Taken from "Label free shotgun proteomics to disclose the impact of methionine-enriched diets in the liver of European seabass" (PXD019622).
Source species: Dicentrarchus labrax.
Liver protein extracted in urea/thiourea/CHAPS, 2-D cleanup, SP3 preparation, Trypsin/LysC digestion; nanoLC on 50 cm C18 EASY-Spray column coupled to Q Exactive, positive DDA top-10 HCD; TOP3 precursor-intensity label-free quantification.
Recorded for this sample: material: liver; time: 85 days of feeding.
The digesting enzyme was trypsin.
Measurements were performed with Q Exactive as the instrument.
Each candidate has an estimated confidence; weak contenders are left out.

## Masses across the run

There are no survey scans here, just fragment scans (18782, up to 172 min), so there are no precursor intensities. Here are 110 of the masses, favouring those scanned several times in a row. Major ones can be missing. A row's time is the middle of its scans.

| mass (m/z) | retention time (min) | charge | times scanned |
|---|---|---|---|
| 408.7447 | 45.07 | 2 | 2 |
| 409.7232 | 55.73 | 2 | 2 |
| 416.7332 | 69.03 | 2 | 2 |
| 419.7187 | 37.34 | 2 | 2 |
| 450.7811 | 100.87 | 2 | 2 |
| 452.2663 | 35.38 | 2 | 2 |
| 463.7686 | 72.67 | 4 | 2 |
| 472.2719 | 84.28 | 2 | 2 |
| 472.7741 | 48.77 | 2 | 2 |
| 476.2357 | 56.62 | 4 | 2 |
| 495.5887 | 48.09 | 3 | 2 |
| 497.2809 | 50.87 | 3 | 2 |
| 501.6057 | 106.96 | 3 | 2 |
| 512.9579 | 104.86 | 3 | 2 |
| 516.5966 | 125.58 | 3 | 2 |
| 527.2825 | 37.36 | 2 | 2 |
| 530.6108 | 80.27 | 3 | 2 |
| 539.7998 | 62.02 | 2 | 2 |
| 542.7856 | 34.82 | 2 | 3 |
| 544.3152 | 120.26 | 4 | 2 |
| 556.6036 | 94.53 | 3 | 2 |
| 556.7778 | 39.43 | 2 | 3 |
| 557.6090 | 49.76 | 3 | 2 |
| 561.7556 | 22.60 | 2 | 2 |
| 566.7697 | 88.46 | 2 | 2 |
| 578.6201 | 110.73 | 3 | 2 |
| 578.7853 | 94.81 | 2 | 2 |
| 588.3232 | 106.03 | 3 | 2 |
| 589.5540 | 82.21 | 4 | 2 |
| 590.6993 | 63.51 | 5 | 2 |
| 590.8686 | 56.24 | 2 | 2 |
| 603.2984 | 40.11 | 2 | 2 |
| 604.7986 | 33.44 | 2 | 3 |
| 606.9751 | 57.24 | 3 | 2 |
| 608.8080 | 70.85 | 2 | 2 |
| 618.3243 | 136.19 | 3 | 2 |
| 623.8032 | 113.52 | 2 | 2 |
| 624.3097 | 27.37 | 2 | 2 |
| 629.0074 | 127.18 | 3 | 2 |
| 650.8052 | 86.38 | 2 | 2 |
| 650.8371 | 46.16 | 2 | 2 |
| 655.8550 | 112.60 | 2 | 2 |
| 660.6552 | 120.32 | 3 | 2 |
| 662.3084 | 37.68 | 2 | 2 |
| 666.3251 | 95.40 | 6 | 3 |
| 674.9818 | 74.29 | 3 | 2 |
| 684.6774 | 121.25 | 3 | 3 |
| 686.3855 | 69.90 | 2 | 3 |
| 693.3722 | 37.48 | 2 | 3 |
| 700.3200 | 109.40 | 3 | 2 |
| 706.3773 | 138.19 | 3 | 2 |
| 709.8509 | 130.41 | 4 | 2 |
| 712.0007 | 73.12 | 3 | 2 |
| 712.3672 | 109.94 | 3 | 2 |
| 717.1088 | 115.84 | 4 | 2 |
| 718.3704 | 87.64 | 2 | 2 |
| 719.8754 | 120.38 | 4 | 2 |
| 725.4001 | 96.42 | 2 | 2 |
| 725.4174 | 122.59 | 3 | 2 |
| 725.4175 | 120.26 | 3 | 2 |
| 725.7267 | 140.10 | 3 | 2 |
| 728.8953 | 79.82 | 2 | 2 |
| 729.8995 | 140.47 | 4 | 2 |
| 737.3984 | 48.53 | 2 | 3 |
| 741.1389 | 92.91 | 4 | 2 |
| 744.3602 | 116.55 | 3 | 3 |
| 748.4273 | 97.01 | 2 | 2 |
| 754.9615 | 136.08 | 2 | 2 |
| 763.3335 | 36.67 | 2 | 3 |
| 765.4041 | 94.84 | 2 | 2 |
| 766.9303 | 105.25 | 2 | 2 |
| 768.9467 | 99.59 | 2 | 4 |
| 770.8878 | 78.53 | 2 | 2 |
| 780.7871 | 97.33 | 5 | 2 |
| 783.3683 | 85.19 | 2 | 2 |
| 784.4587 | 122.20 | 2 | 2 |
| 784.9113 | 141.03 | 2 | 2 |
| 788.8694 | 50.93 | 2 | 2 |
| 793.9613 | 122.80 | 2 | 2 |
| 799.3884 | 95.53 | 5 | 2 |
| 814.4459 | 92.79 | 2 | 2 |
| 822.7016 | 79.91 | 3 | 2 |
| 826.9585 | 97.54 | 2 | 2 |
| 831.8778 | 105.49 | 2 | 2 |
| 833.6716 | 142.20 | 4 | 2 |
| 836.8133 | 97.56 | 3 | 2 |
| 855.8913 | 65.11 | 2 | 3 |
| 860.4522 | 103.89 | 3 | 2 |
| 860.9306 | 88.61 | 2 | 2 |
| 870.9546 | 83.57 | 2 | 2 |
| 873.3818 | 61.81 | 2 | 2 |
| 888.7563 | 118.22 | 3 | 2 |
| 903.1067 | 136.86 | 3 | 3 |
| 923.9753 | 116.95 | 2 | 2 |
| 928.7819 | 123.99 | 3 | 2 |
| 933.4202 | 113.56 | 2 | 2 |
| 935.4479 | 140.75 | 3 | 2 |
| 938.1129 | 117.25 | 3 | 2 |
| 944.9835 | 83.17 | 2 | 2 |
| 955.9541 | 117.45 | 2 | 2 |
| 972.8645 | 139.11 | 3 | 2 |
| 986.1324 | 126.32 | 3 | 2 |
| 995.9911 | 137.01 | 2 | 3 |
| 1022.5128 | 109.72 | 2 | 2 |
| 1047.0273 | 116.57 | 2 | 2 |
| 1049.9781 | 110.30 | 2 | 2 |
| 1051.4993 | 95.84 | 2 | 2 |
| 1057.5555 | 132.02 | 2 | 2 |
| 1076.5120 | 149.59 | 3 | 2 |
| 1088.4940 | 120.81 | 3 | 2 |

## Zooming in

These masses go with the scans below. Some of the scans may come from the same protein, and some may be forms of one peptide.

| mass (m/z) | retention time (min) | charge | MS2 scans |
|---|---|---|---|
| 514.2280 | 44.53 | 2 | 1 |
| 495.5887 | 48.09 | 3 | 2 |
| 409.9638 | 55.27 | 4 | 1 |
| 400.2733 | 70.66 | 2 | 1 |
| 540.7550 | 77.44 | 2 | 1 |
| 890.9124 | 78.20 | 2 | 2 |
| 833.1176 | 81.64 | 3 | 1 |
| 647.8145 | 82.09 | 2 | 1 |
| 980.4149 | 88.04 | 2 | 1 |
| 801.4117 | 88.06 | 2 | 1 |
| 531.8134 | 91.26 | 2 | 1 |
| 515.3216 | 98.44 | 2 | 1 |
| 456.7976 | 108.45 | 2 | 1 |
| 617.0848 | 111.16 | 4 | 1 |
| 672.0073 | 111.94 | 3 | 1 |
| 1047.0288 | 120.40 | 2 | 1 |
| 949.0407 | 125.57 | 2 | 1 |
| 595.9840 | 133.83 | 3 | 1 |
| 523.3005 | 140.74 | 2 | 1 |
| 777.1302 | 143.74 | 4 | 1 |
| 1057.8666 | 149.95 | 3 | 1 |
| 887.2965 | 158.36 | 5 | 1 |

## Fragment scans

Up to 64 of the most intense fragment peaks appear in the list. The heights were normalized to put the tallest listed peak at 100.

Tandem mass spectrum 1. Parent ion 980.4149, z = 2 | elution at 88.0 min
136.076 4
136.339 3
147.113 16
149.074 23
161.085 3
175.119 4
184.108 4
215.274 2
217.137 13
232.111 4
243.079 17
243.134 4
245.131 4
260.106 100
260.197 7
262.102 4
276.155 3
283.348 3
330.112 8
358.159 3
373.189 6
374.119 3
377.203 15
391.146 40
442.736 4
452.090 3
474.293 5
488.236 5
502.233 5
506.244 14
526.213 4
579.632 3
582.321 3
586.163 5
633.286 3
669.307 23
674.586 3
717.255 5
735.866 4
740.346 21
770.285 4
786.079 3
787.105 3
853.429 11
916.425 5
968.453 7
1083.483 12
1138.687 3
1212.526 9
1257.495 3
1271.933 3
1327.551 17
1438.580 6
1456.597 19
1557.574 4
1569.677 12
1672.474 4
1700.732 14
Peptide call: no confident match

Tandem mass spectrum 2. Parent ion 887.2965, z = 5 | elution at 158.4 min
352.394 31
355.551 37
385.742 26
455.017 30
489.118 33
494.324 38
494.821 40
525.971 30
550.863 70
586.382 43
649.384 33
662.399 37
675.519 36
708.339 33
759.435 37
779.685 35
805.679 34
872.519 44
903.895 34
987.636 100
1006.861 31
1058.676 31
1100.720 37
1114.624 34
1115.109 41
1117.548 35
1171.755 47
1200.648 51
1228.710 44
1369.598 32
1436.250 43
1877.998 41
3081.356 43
Peptide call: ILAHNIILVLAMLFPADFTAEVHVSVDKFLQNLALALSER [tentative]
Protein: Globin domain-containing protein (LOC127357144, A0A8P4KR17), if the peptide is right
Assigned peaks: 759.435 -> y7, 872.519 -> y8, 1114.624 -> y10, 662.399 -> b6, 987.636 -> b9, 494.324 -> b9 2+, 1100.720 -> b10, 550.863 -> b10 2+, 1171.755 -> b11, 586.382 -> b11 2+, 494.821 -> b9 2+ iso1

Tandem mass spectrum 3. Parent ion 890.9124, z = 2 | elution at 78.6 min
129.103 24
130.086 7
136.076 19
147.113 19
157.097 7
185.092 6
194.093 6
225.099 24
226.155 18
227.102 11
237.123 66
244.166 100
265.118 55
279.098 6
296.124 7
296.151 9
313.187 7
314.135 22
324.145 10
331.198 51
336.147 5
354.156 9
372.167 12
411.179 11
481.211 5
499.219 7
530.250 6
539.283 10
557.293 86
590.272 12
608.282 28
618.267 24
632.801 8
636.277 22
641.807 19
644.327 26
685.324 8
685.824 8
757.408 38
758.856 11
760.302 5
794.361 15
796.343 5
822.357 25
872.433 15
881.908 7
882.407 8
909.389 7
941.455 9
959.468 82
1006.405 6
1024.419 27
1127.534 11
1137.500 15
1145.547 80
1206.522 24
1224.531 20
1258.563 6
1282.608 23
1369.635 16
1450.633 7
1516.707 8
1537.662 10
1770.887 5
Peptide call: TYFSHWSDLSPESPK [confident]
Protein: a variant or close relative of Globin domain-containing protein (LOC127357144, A0A8P4KR17)
Assigned peaks: 147.113 -> y1, 244.166 -> y2, 331.198 -> y3, 557.293 -> y5, 644.327 -> y6, 757.408 -> y7, 872.433 -> y8, 959.468 -> y9, 1145.547 -> y10, 1282.608 -> y11, 641.807 -> y11 2+, 1369.635 -> y12, 685.324 -> y12 2+, 1516.707 -> y13, 758.856 -> y13 2+, 265.118 -> b2, 499.219 -> b4, 636.277 -> b5, 822.357 -> b6, 909.389 -> b7, 1024.419 -> b8, 1137.500 -> b9, 1224.531 -> b10, 1450.633 -> b12, 1537.662 -> b13, 129.103 -> y1-H2O, 130.086 -> y1-NH3, 226.155 -> y2-H2O, 313.187 -> y3-H2O, 539.283 -> y5-H2O, 941.455 -> y9-H2O, 1127.534 -> y10-H2O, 632.801 -> y11-H2O 2+, 481.211 -> b4-H2O, 618.267 -> b5-H2O, 1006.405 -> b8-H2O, 1206.522 -> b10-H2O, 237.123 -> a2, 608.282 -> a5, 794.361 -> a6, 881.908 -> precursor-H2O 2+, 882.407 -> precursor-NH3 2+, 157.097 -> internal SP-CO, 185.092 -> internal SP, 225.099 -> internal SH, 227.102 -> internal PE, 296.124 -> internal SPE-H2O, 296.151 -> internal HW-CO, 314.135 -> internal SPE, 324.145 -> internal HW, 354.156 -> internal FSH-H2O, 372.167 -> internal FSH, 411.179 -> internal SHW, 136.076 -> Imm-Y, 685.824 -> y12 2+ iso1

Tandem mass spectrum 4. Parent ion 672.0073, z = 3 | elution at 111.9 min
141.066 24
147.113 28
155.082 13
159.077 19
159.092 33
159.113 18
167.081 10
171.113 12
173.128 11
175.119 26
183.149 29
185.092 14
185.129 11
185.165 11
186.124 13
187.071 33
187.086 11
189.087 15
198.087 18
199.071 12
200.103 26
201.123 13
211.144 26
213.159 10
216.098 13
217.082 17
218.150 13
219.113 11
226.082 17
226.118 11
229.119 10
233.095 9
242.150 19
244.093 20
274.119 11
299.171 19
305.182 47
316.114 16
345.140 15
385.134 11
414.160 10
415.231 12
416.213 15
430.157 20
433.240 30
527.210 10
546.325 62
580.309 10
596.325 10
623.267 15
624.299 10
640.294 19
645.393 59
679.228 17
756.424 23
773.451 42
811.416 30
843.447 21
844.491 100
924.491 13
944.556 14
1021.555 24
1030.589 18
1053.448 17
Peptide call: unknown

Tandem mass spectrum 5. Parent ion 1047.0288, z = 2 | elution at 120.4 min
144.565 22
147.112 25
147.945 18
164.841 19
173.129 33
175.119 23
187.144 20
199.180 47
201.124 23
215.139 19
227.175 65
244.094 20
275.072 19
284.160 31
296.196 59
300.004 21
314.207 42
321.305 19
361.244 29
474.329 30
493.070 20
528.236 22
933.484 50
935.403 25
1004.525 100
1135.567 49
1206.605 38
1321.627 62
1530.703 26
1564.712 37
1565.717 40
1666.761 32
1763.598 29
Peptide call: not identified

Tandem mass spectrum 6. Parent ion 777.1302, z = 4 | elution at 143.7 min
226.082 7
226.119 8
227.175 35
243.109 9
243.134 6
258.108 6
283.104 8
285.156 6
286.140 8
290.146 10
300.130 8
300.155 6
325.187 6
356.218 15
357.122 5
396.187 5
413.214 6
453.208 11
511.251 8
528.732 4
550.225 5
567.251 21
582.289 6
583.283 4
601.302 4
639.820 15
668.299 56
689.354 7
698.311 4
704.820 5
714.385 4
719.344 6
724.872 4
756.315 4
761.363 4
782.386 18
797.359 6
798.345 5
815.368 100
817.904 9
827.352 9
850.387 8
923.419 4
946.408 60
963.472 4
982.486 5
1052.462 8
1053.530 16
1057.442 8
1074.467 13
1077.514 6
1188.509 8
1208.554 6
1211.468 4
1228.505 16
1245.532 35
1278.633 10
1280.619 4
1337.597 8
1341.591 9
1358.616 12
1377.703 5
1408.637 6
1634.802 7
Peptide call: LLEMNLMHAPQVADAILGNQMFTNYDR [confident]
Protein: Clathrin heavy chain (cltca, A0A8P4G7Q3)
Assigned peaks: 290.146 -> y2, 453.208 -> y3, 567.251 -> y4, 668.299 -> y5, 815.368 -> y6, 946.408 -> y7, 1074.467 -> y8, 1188.509 -> y9, 1245.532 -> y10, 1358.616 -> y11, 227.175 -> b2, 356.218 -> b3, 601.302 -> b5, 714.385 -> b6, 982.486 -> b8, 1053.530 -> b9, 1278.633 -> b11, 639.820 -> b11 2+, 1377.703 -> b12, 689.354 -> b12 2+, 724.872 -> b13 2+, 782.386 -> b14 2+, 1634.802 -> b15, 817.904 -> b15 2+, 550.225 -> y4-NH3, 797.359 -> y6-H2O, 798.345 -> y6-NH3, 1057.442 -> y8-NH3, 528.732 -> y8-H2O 2+, 1228.505 -> y10-NH3, 1341.591 -> y11-NH3, 226.119 -> internal PQ, 243.109 -> internal NQ, 243.134 -> internal LE, 258.108 -> internal ADA, 285.156 -> internal LGN, 286.140 -> internal VAD, 300.130 -> internal GNQ, 300.155 -> internal DAI, 325.187 -> internal PQV, 413.214 -> internal LGNQ, 511.251 -> internal PQVAD, 582.289 -> internal PQVADA

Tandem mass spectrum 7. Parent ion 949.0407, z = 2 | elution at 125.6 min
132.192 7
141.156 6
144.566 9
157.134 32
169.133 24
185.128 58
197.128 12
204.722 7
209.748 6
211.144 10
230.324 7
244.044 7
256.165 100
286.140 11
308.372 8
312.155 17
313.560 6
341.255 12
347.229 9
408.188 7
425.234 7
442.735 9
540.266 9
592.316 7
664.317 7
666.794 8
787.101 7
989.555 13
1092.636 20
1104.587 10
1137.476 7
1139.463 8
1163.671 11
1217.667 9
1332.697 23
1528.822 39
Peptide call: AIAIPVDLDSQVNTLSLK [fairly confident]
Protein: Inositol 1,4,5-trisphosphate receptor (itpr2, A0A8C4I555)
Assigned peaks: 347.229 -> y3, 989.555 -> y9, 1104.587 -> y10, 1217.667 -> y11, 1332.697 -> y12, 1528.822 -> y14, 185.128 -> b2, 256.165 -> b3, 157.134 -> a2, 169.133 -> internal PV-CO, 197.128 -> internal PV, 211.144 -> internal IP, 312.155 -> internal PVD, 540.266 -> internal PVDLD

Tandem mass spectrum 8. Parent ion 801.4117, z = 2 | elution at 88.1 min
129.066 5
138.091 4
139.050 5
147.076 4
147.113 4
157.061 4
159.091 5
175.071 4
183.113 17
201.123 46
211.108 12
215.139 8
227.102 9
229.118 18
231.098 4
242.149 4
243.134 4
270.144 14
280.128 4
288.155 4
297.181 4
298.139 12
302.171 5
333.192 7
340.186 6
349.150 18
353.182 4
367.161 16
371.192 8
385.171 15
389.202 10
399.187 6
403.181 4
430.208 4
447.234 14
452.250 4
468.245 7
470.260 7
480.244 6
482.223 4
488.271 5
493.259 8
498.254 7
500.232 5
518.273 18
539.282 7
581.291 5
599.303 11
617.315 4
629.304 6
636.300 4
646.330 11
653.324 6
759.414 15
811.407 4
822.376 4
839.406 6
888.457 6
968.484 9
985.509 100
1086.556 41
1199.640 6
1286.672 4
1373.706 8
Peptide call: EVSSLTPEIQANWK [confident]
Protein: MICOS complex subunit MIC60 (immt, A0A8C4DWH4)
Assigned peaks: 147.113 -> y1, 333.192 -> y2, 447.234 -> y3, 518.273 -> y4, 646.330 -> y5, 759.414 -> y6, 888.457 -> y7, 985.509 -> y8, 493.259 -> y8 2+, 1086.556 -> y9, 1199.640 -> y10, 1286.672 -> y11, 1373.706 -> y12, 229.118 -> b2, 403.181 -> b4, 617.315 -> b6, 430.208 -> y3-NH3, 629.304 -> y5-NH3, 968.484 -> y8-NH3, 211.108 -> b2-H2O, 298.139 -> b3-H2O, 385.171 -> b4-H2O, 498.254 -> b5-H2O, 599.303 -> b6-H2O, 201.123 -> a2, 288.155 -> a3, 147.076 -> internal SS-CO, 157.061 -> internal SS-H2O, 175.071 -> internal SS, 215.139 -> internal LT, 227.102 -> internal PE, 242.149 -> internal IQ, 243.134 -> internal EI, 302.171 -> internal SLT, 340.186 -> internal PEI, 353.182 -> internal EIQ-H2O, 371.192 -> internal EIQ, 389.202 -> internal SSLT, 468.245 -> internal PEIQ, 539.282 -> internal PEIQA, 653.324 -> internal PEIQAN, 159.091 -> Imm-W

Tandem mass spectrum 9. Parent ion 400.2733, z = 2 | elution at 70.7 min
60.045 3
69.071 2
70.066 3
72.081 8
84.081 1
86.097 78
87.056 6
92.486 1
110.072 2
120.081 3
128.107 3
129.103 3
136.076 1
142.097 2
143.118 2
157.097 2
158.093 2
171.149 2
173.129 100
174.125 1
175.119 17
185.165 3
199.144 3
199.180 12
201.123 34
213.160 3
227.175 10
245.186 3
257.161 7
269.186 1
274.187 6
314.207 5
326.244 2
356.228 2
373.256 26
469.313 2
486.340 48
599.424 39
Peptide call: SLILVVR [confident]
Protein: Clathrin heavy chain (cltca, A0A8P4G7Q3)
Assigned peaks: 175.119 -> y1, 274.187 -> y2, 373.256 -> y3, 486.340 -> y4, 599.424 -> y5, 201.123 -> b2, 314.207 -> b3, 158.093 -> y1-NH3, 257.161 -> y2-NH3, 356.228 -> y3-NH3, 469.313 -> y4-NH3, 60.045 -> a1, 173.129 -> a2, 171.149 -> internal VV-CO, 185.165 -> internal LV-CO, 199.144 -> internal VV, 199.180 -> internal LI-CO, 213.160 -> internal LV, 227.175 -> internal LI, 326.244 -> internal ILV, 72.081 -> Imm-V, 86.097 -> Imm-L/I

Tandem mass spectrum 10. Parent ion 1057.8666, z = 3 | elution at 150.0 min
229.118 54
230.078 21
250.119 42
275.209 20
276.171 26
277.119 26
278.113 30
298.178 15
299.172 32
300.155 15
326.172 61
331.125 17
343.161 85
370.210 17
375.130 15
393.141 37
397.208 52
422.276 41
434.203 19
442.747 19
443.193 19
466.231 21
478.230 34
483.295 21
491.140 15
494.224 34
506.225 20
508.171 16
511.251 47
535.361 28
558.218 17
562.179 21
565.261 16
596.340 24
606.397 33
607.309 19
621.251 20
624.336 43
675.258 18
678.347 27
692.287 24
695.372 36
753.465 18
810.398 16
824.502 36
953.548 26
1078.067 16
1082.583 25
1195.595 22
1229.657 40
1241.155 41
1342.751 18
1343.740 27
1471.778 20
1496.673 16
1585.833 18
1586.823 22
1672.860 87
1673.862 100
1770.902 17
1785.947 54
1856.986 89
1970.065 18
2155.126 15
Peptide call: LDNYDAPDIANIAISNELFEEAFAIFKK [confident]
Protein: Clathrin heavy chain (cltca, A0A8P4G7Q3)
Assigned peaks: 275.209 -> y2, 422.276 -> y3, 535.361 -> y4, 606.397 -> y5, 753.465 -> y6, 824.502 -> y7, 953.548 -> y8, 1082.583 -> y9, 1229.657 -> y10, 1342.751 -> y11, 1471.778 -> y12, 1585.833 -> y13, 1672.860 -> y14, 1785.947 -> y15, 1856.986 -> y16, 1970.065 -> y17, 2155.126 -> y19, 1078.067 -> y19 2+, 229.118 -> b2, 343.161 -> b3, 506.225 -> b4, 621.251 -> b5, 692.287 -> b6, 675.258 -> b6-NH3, 478.230 -> a4, 230.078 -> internal DN, 250.119 -> internal NY-CO, 276.171 -> internal FK, 277.119 -> internal FE, 278.113 -> internal NY, 299.172 -> internal IAN, 300.155 -> internal DIA, 326.172 -> internal PDI, 331.125 -> internal SNE, 370.210 -> internal ANIA, 393.141 -> internal DNY, 397.208 -> internal APDI, 508.171 -> internal DNYD, 511.251 -> internal PDIAN, 624.336 -> internal PDIANI, 1586.823 -> y13 iso1, 1673.862 -> y14 iso1

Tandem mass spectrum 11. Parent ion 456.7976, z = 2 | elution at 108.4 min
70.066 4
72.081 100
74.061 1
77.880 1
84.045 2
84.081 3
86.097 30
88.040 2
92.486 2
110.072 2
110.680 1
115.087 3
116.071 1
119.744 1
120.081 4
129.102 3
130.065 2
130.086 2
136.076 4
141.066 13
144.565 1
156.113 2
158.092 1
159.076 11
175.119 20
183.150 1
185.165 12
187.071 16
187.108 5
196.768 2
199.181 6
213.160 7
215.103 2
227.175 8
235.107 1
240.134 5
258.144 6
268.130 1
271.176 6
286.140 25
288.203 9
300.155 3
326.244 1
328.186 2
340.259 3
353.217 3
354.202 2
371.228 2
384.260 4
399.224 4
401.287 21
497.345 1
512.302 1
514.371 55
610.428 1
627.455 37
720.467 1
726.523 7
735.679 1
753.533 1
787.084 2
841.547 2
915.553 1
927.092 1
Peptide call: ADVLLLLR [confident]
Protein: Prune exopolyphosphatase 1 (LOC127358125, A0A8C4GU49)
Assigned peaks: 175.119 -> y1, 288.203 -> y2, 401.287 -> y3, 514.371 -> y4, 627.455 -> y5, 726.523 -> y6, 841.547 -> y7, 187.071 -> b2, 286.140 -> b3, 399.224 -> b4, 512.302 -> b5, 158.092 -> y1-NH3, 271.176 -> y2-NH3, 384.260 -> y3-NH3, 497.345 -> y4-NH3, 610.428 -> y5-NH3, 268.130 -> b3-H2O, 720.467 -> b7-H2O, 159.076 -> a2, 258.144 -> a3, 371.228 -> a4, 185.165 -> internal VL-CO, 187.108 -> internal DV-CO, 199.181 -> internal LL-CO, 213.160 -> internal VL, 215.103 -> internal DV, 227.175 -> internal LL, 326.244 -> internal VLL, 328.186 -> internal DVL, 340.259 -> internal LLL, 72.081 -> Imm-V, 86.097 -> Imm-L/I, 88.040 -> Imm-D

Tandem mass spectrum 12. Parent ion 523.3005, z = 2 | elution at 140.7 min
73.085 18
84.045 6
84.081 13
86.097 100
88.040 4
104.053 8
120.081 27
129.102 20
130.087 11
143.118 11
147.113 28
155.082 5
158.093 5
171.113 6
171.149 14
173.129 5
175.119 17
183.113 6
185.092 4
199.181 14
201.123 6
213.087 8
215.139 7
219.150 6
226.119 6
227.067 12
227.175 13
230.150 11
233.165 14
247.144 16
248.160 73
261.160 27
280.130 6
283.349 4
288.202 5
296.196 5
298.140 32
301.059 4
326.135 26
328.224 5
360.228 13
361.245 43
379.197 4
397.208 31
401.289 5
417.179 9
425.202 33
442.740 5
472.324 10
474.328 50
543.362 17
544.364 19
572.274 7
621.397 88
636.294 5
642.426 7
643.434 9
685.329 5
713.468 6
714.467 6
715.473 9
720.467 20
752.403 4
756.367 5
Peptide call: (-17.03)-QDVVFLITK [confident]
Protein: Clathrin heavy chain (cltca, A0A8P4G7Q3)
Assigned peaks: 147.113 -> y1, 248.160 -> y2, 361.245 -> y3, 474.328 -> y4, 621.397 -> y5, 720.467 -> y6, 227.067 -> b2, 326.135 -> b3, 425.202 -> b4, 572.274 -> b5, 129.102 -> y1-H2O, 130.087 -> y1-NH3, 230.150 -> y2-H2O, 84.045 -> a1, 298.140 -> a3, 397.208 -> a4, 199.181 -> internal LI-CO, 215.139 -> internal IT, 219.150 -> internal VF-CO, 227.175 -> internal LI, 233.165 -> internal FL-CO, 247.144 -> internal VF, 261.160 -> internal FL, 328.224 -> internal LIT, 360.228 -> internal VFL, 84.081 -> Imm-K-NH3, 86.097 -> Imm-L/I, 88.040 -> Imm-D, 120.081 -> Imm-F

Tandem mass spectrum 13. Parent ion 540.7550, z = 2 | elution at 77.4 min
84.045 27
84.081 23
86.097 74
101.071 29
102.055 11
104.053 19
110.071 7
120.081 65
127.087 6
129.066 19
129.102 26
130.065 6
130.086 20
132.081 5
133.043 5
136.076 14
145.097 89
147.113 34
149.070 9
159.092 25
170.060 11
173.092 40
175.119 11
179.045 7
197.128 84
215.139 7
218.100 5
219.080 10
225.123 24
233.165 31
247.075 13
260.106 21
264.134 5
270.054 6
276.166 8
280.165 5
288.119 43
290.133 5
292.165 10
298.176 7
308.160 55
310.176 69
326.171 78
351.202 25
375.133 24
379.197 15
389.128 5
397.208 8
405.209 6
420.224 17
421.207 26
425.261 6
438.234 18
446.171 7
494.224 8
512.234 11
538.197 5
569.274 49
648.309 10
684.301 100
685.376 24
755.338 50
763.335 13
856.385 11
Peptide call: (-17.03)-QITADMQYK [confident]
Protein: ADP/ATP translocase (si:dkey-251i10.1, A0A8P4FVG4)
Assigned peaks: 147.113 -> y1, 310.176 -> y2, 438.234 -> y3, 569.274 -> y4, 684.301 -> y5, 755.338 -> y6, 856.385 -> y7, 225.123 -> b2, 326.171 -> b3, 397.208 -> b4, 512.234 -> b5, 129.102 -> y1-H2O, 130.086 -> y1-NH3, 292.165 -> y2-H2O, 420.224 -> y3-H2O, 421.207 -> y3-NH3, 308.160 -> b3-H2O, 379.197 -> b4-H2O, 494.224 -> b5-H2O, 84.045 -> a1, 197.128 -> a2, 298.176 -> a3, 145.097 -> internal TA-CO, 173.092 -> internal TA, 215.139 -> internal IT, 219.080 -> internal DM-CO, 247.075 -> internal DM, 260.106 -> internal MQ, 288.119 -> internal TAD, 375.133 -> internal DMQ, 446.171 -> internal ADMQ, 538.197 -> internal DMQY, 84.081 -> Imm-K-NH3, 86.097 -> Imm-L/I, 101.071 -> Imm-Q, 104.053 -> Imm-M, 136.076 -> Imm-Y

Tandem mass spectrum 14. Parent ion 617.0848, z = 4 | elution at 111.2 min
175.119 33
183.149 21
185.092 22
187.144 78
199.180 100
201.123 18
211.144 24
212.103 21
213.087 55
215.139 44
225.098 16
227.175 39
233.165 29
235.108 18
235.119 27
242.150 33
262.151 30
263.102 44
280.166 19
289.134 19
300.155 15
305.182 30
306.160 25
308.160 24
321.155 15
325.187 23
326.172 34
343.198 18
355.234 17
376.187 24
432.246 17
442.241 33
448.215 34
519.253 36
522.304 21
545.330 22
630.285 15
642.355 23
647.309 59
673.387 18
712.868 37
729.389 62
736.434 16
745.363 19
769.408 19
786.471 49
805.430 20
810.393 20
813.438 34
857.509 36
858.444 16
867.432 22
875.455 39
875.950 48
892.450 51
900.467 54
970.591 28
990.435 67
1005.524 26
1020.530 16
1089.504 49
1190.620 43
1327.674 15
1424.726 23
Peptide call: LLQTLFPDLPHGGALYSSLHSAK [confident]
Protein: Prune exopolyphosphatase 1 (LOC127358125, A0A8C4GU49)
Assigned peaks: 305.182 -> y3, 442.241 -> y4, 642.355 -> y6, 729.389 -> y7, 892.450 -> y8, 1190.620 -> y12, 1327.674 -> y13, 1424.726 -> y14, 712.868 -> y14 2+, 769.408 -> y15 2+, 875.455 -> y17 2+, 227.175 -> b2, 355.234 -> b3, 201.123 -> y2-NH3, 199.180 -> a2, 242.150 -> internal GAL, 325.187 -> internal LQT-H2O, 326.172 -> internal PDL, 343.198 -> internal LQT, 875.950 -> y17 2+ iso1

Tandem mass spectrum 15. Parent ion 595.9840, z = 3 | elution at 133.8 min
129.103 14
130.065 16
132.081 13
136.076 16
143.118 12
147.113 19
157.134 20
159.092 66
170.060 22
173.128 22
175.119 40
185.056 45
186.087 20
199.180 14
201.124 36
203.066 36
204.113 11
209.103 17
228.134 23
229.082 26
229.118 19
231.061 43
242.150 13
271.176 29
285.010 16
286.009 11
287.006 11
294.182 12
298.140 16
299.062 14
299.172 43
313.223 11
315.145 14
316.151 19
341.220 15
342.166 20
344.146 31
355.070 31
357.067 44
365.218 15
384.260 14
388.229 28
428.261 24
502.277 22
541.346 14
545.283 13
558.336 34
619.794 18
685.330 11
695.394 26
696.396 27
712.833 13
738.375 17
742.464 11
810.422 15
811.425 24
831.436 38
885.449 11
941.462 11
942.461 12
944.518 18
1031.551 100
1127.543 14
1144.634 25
Peptide call: DDLAGGLISLSELHAFK [confident]
Protein: Globin domain-containing protein (LOC127357144, A0A8P4KR17)
Assigned peaks: 147.113 -> y1, 294.182 -> y2, 365.218 -> y3, 502.277 -> y4, 831.436 -> y7, 944.518 -> y8, 1031.551 -> y9, 1144.634 -> y10, 231.061 -> b2, 344.146 -> b3, 129.103 -> y1-H2O, 203.066 -> a2, 316.151 -> a3, 186.087 -> internal AGG, 228.134 -> internal GGL, 242.150 -> internal LAG, 299.172 -> internal LAGG, 341.220 -> internal GGLI

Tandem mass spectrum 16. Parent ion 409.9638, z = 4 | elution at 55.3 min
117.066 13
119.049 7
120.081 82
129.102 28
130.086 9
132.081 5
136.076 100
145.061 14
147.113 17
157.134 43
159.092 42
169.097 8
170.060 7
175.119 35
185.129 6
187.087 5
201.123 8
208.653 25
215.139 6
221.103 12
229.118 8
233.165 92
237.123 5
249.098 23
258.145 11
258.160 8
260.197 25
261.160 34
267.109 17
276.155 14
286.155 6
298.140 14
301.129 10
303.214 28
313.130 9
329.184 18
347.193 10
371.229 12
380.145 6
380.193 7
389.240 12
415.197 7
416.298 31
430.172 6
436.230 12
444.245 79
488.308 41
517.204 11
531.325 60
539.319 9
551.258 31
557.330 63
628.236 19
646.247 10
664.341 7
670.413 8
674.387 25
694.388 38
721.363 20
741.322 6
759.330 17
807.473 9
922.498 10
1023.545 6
Peptide call: ALEHYTDLYDIKR [confident]
Protein: Clathrin heavy chain (cltca, A0A8P4G7Q3)
Assigned peaks: 175.119 -> y1, 303.214 -> y2, 416.298 -> y3, 208.653 -> y3 2+, 531.325 -> y4, 694.388 -> y5, 807.473 -> y6, 922.498 -> y7, 1023.545 -> y8, 185.129 -> b2, 157.134 -> a2, 380.145 -> internal YTD, 380.193 -> internal LEH, 430.172 -> internal EHY, 517.204 -> internal HYTD, 136.076 -> Imm-Y
Looks chimeric with: FIIPAEK, charge 2, m/z 409.24; its peaks: 147.113 -> y1, 261.160 -> b2, 276.155 -> y2, 347.193 -> y3, 444.245 -> y4, 557.330 -> y5, 670.413 -> y6

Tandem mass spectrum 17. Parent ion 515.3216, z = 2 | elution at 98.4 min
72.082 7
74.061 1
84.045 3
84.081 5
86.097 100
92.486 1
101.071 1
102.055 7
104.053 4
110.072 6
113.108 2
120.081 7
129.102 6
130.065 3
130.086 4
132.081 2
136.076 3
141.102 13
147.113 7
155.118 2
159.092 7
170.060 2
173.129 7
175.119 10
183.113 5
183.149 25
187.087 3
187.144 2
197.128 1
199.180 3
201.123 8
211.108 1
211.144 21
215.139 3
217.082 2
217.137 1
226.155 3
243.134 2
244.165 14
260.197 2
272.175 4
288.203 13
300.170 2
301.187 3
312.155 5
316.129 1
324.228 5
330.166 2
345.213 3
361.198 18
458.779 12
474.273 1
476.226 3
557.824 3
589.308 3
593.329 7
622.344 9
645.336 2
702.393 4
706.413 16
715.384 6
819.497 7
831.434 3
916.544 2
Peptide call: IPLLTFTPK [confident]
Protein: Sialidase-1 (A0A8C4E6P1)
Assigned peaks: 147.113 -> y1, 244.165 -> y2, 345.213 -> y3, 593.329 -> y5, 706.413 -> y6, 819.497 -> y7, 916.544 -> y8, 458.779 -> y8 2+, 211.144 -> b2, 324.228 -> b3, 129.102 -> y1-H2O, 130.086 -> y1-NH3, 226.155 -> y2-H2O, 474.273 -> y4-H2O, 183.149 -> a2, 187.144 -> internal LT-CO, 197.128 -> internal LT-H2O, 215.139 -> internal LT, 74.061 -> Imm-T, 84.081 -> Imm-K-NH3, 86.097 -> Imm-L/I, 120.081 -> Imm-F

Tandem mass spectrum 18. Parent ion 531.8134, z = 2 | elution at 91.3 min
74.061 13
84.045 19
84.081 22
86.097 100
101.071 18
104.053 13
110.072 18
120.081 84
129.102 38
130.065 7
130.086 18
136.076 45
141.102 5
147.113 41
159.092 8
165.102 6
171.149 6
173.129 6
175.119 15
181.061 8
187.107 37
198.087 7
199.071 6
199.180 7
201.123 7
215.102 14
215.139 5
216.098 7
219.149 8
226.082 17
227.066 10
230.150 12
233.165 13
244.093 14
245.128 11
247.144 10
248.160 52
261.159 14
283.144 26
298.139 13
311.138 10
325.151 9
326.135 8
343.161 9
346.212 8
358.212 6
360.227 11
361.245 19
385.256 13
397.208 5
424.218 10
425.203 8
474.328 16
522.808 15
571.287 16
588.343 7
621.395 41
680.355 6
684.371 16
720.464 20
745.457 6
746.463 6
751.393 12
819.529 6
Relative to scan 12, the neutral mass is about 17.03 Da heavier. Recurring here: that scan's y1, y2, y3, y4, y5 and y6. Moved by the same mass: that scan's b2 to 244.093, b3 to 343.161.
Peptide call: QDVVFLITK [confident]
Protein: Clathrin heavy chain (cltca, A0A8P4G7Q3)
Assigned peaks: 147.113 -> y1, 248.160 -> y2, 361.245 -> y3, 474.328 -> y4, 621.395 -> y5, 720.464 -> y6, 819.529 -> y7, 244.093 -> b2, 343.161 -> b3, 129.102 -> y1-H2O, 130.086 -> y1-NH3, 230.150 -> y2-H2O, 226.082 -> b2-H2O, 227.066 -> b2-NH3, 325.151 -> b3-H2O, 326.135 -> b3-NH3, 424.218 -> b4-H2O, 425.203 -> b4-NH3, 571.287 -> b5-H2O, 684.371 -> b6-H2O, 101.071 -> a1, 216.098 -> a2, 522.808 -> precursor-H2O 2+, 187.107 -> internal DV-CO, 215.102 -> internal DV, 215.139 -> internal IT, 219.149 -> internal VF-CO, 233.165 -> internal FL-CO, 247.144 -> internal VF, 261.159 -> internal FL, 346.212 -> internal VVF, 360.227 -> internal VFL, 74.061 -> Imm-T, 84.045 -> Imm-Q-NH3, 84.081 -> Imm-K-NH3, 86.097 -> Imm-L/I, 120.081 -> Imm-F

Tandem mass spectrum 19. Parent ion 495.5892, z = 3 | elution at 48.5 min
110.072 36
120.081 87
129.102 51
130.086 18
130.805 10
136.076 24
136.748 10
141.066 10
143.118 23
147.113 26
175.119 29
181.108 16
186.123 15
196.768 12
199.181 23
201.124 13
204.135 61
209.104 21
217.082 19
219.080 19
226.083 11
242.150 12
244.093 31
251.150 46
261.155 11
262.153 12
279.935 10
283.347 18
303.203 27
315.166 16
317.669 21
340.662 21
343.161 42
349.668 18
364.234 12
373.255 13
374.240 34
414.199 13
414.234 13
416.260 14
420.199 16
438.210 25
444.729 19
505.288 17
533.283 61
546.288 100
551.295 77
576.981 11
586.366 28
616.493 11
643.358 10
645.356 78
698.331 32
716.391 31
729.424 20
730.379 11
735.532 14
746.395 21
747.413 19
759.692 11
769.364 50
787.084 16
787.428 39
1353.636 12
Peptide call: AHGATIM(+15.99)AAVGDAVGK [confident]
Protein: Globin domain-containing protein (LOC127357144, A0A8P4KR17)
Assigned peaks: 147.113 -> y1, 204.135 -> y2, 303.203 -> y3, 374.240 -> y4, 546.288 -> y6, 645.356 -> y7, 716.391 -> y8, 787.428 -> y9, 209.104 -> b2, 438.210 -> b5, 551.295 -> b6, 698.331 -> b7, 349.668 -> b7 2+, 769.364 -> b8, 129.102 -> y1-H2O, 130.086 -> y1-NH3, 186.123 -> y2-H2O, 420.199 -> b5-H2O, 533.283 -> b6-H2O, 340.662 -> b7-H2O 2+, 181.108 -> a2, 219.080 -> internal M(+15.99)A, 242.150 -> internal AAV, 244.093 -> internal GDA, 343.161 -> internal AVGD, 110.072 -> Imm-H

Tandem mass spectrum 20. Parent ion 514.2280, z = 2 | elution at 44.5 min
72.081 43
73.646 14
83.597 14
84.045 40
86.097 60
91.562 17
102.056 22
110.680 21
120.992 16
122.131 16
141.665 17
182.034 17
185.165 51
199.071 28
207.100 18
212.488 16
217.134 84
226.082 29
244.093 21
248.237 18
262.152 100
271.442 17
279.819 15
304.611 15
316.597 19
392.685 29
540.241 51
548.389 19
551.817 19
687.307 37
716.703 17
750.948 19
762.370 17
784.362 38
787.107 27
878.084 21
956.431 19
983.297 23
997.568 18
Peptide call: ENPFYDSR [confident]
Protein: Clathrin heavy chain (cltca, A0A8P4G7Q3)
Assigned peaks: 262.152 -> y2, 540.241 -> y4, 687.307 -> y5, 784.362 -> y6, 392.685 -> y6 2+, 244.093 -> b2, 226.082 -> b2-H2O, 102.056 -> a1, 84.045 -> Imm-E-H2O

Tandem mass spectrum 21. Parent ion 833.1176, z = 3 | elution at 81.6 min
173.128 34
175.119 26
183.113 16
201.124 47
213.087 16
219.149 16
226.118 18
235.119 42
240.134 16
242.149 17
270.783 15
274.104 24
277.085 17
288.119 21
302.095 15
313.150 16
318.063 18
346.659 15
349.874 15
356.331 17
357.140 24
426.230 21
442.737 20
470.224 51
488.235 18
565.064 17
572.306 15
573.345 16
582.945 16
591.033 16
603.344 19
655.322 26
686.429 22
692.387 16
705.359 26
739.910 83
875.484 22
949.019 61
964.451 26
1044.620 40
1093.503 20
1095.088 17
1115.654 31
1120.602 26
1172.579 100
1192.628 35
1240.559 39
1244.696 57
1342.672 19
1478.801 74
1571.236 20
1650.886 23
Peptide call: ISGETIFVTAPHEATSGIIGVNRK [confident]
Protein: Clathrin heavy chain (cltca, A0A8P4G7Q3)
Assigned peaks: 573.345 -> y5, 686.429 -> y6, 1044.620 -> y10, 1115.654 -> y11, 1244.696 -> y12, 1478.801 -> y14, 739.910 -> y14 2+, 1650.886 -> y16, 875.484 -> y17 2+, 949.019 -> y18 2+, 1120.602 -> y21 2+, 1192.628 -> y23 2+, 201.124 -> b2, 488.235 -> b5, 183.113 -> b2-H2O, 240.134 -> b3-H2O, 470.224 -> b5-H2O, 173.128 -> a2, 235.119 -> internal PH, 274.104 -> internal SGE, 288.119 -> internal GET

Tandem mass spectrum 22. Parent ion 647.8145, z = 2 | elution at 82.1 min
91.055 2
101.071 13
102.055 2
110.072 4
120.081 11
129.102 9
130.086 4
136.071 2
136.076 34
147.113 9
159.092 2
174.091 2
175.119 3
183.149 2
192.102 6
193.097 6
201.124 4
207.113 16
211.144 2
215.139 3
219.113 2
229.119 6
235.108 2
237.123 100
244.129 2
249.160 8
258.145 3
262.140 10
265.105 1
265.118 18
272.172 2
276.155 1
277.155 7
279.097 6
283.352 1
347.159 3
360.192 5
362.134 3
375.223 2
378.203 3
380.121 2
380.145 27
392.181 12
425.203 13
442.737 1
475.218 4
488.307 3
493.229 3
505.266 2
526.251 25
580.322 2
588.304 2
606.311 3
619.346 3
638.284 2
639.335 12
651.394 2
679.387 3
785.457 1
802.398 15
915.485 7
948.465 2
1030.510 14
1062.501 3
Peptide call: TYDLYITYDK [confident]
Protein: Ubiquitin-like-conjugating enzyme ATG3 (atg3, A0A8P4K1V3)
Assigned peaks: 147.113 -> y1, 262.140 -> y2, 425.203 -> y3, 526.251 -> y4, 639.335 -> y5, 802.398 -> y6, 915.485 -> y7, 1030.510 -> y8, 265.118 -> b2, 380.145 -> b3, 493.229 -> b4, 129.102 -> y1-H2O, 130.086 -> y1-NH3, 244.129 -> y2-H2O, 362.134 -> b3-H2O, 475.218 -> b4-H2O, 638.284 -> b5-H2O, 237.123 -> a2, 201.124 -> internal DL-CO, 215.139 -> internal IT, 229.119 -> internal DL, 249.160 -> internal LY-CO, 277.155 -> internal LY, 279.097 -> internal YD, 360.192 -> internal YIT-H2O, 378.203 -> internal YIT, 392.181 -> internal YDL, 505.266 -> internal DLYI, 136.076 -> Imm-Y

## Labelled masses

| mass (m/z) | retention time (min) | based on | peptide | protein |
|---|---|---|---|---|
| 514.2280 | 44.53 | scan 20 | ENPFYDSR | cltca |
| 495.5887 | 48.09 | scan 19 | AHGATIM(+15.99)AAVGDAVGK | Globin domain-containing protein (A0A8P4KR17) |
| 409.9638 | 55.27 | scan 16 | ALEHYTDLYDIKR | cltca |
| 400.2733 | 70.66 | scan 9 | SLILVVR | cltca |
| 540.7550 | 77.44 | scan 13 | (-17.03)-QITADMQYK | si:dkey-251i10.1 |
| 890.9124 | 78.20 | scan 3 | TYFSHWSDLSPESPK | a variant or close relative of Globin domain-containing protein (A0A8P4KR17) |
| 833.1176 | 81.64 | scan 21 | ISGETIFVTAPHEATSGIIGVNRK | cltca |
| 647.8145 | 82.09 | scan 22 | TYDLYITYDK | atg3 |
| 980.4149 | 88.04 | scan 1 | unassigned | - |
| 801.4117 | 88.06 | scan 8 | EVSSLTPEIQANWK | immt |
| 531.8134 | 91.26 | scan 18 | QDVVFLITK | cltca |
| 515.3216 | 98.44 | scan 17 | IPLLTFTPK | Sialidase-1 (A0A8C4E6P1) |
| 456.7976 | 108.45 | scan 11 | ADVLLLLR | Prune exopolyphosphatase 1 (A0A8C4GU49) |
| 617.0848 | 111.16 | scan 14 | LLQTLFPDLPHGGALYSSLHSAK | Prune exopolyphosphatase 1 (A0A8C4GU49) |
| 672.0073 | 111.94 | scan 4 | unassigned | - |
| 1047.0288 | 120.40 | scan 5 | unassigned | - |
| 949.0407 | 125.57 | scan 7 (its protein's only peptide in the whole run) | AIAIPVDLDSQVNTLSLK | itpr2 (rests on one peptide) |
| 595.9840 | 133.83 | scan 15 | DDLAGGLISLSELHAFK | Globin domain-containing protein (A0A8P4KR17) |
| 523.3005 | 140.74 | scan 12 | (-17.03)-QDVVFLITK | cltca |
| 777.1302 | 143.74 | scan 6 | LLEMNLMHAPQVADAILGNQMFTNYDR | cltca |
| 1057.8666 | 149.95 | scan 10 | LDNYDAPDIANIAISNELFEEAFAIFKK | cltca |
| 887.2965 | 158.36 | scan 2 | ILAHNIILVLAMLFPADFTAEVHVSVDKFLQNLALALSER (uncertain) | Globin domain-containing protein (A0A8P4KR17), if the peptide is right |

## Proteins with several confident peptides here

- Scans 3, 15 and 19: 3 peptides of Globin domain-containing protein (LOC127357144, A0A8P4KR17) or of its close relatives. Scan 2 may belong here too.
- Scans 6, 9, 10, 12, 16, 18, 20 and 21: 7 peptides of Clathrin heavy chain (cltca, A0A8P4G7Q3). These scans cover residues 270-278, 298-321, 584-610, 626-638, 831-837, 896-903 and 1047-1074 of its 1685 residues.
- Scans 11 and 14: 2 peptides of Prune exopolyphosphatase 1 (LOC127358125, A0A8C4GU49). These scans cover residues 74-81 and 220-242 of its 488 residues.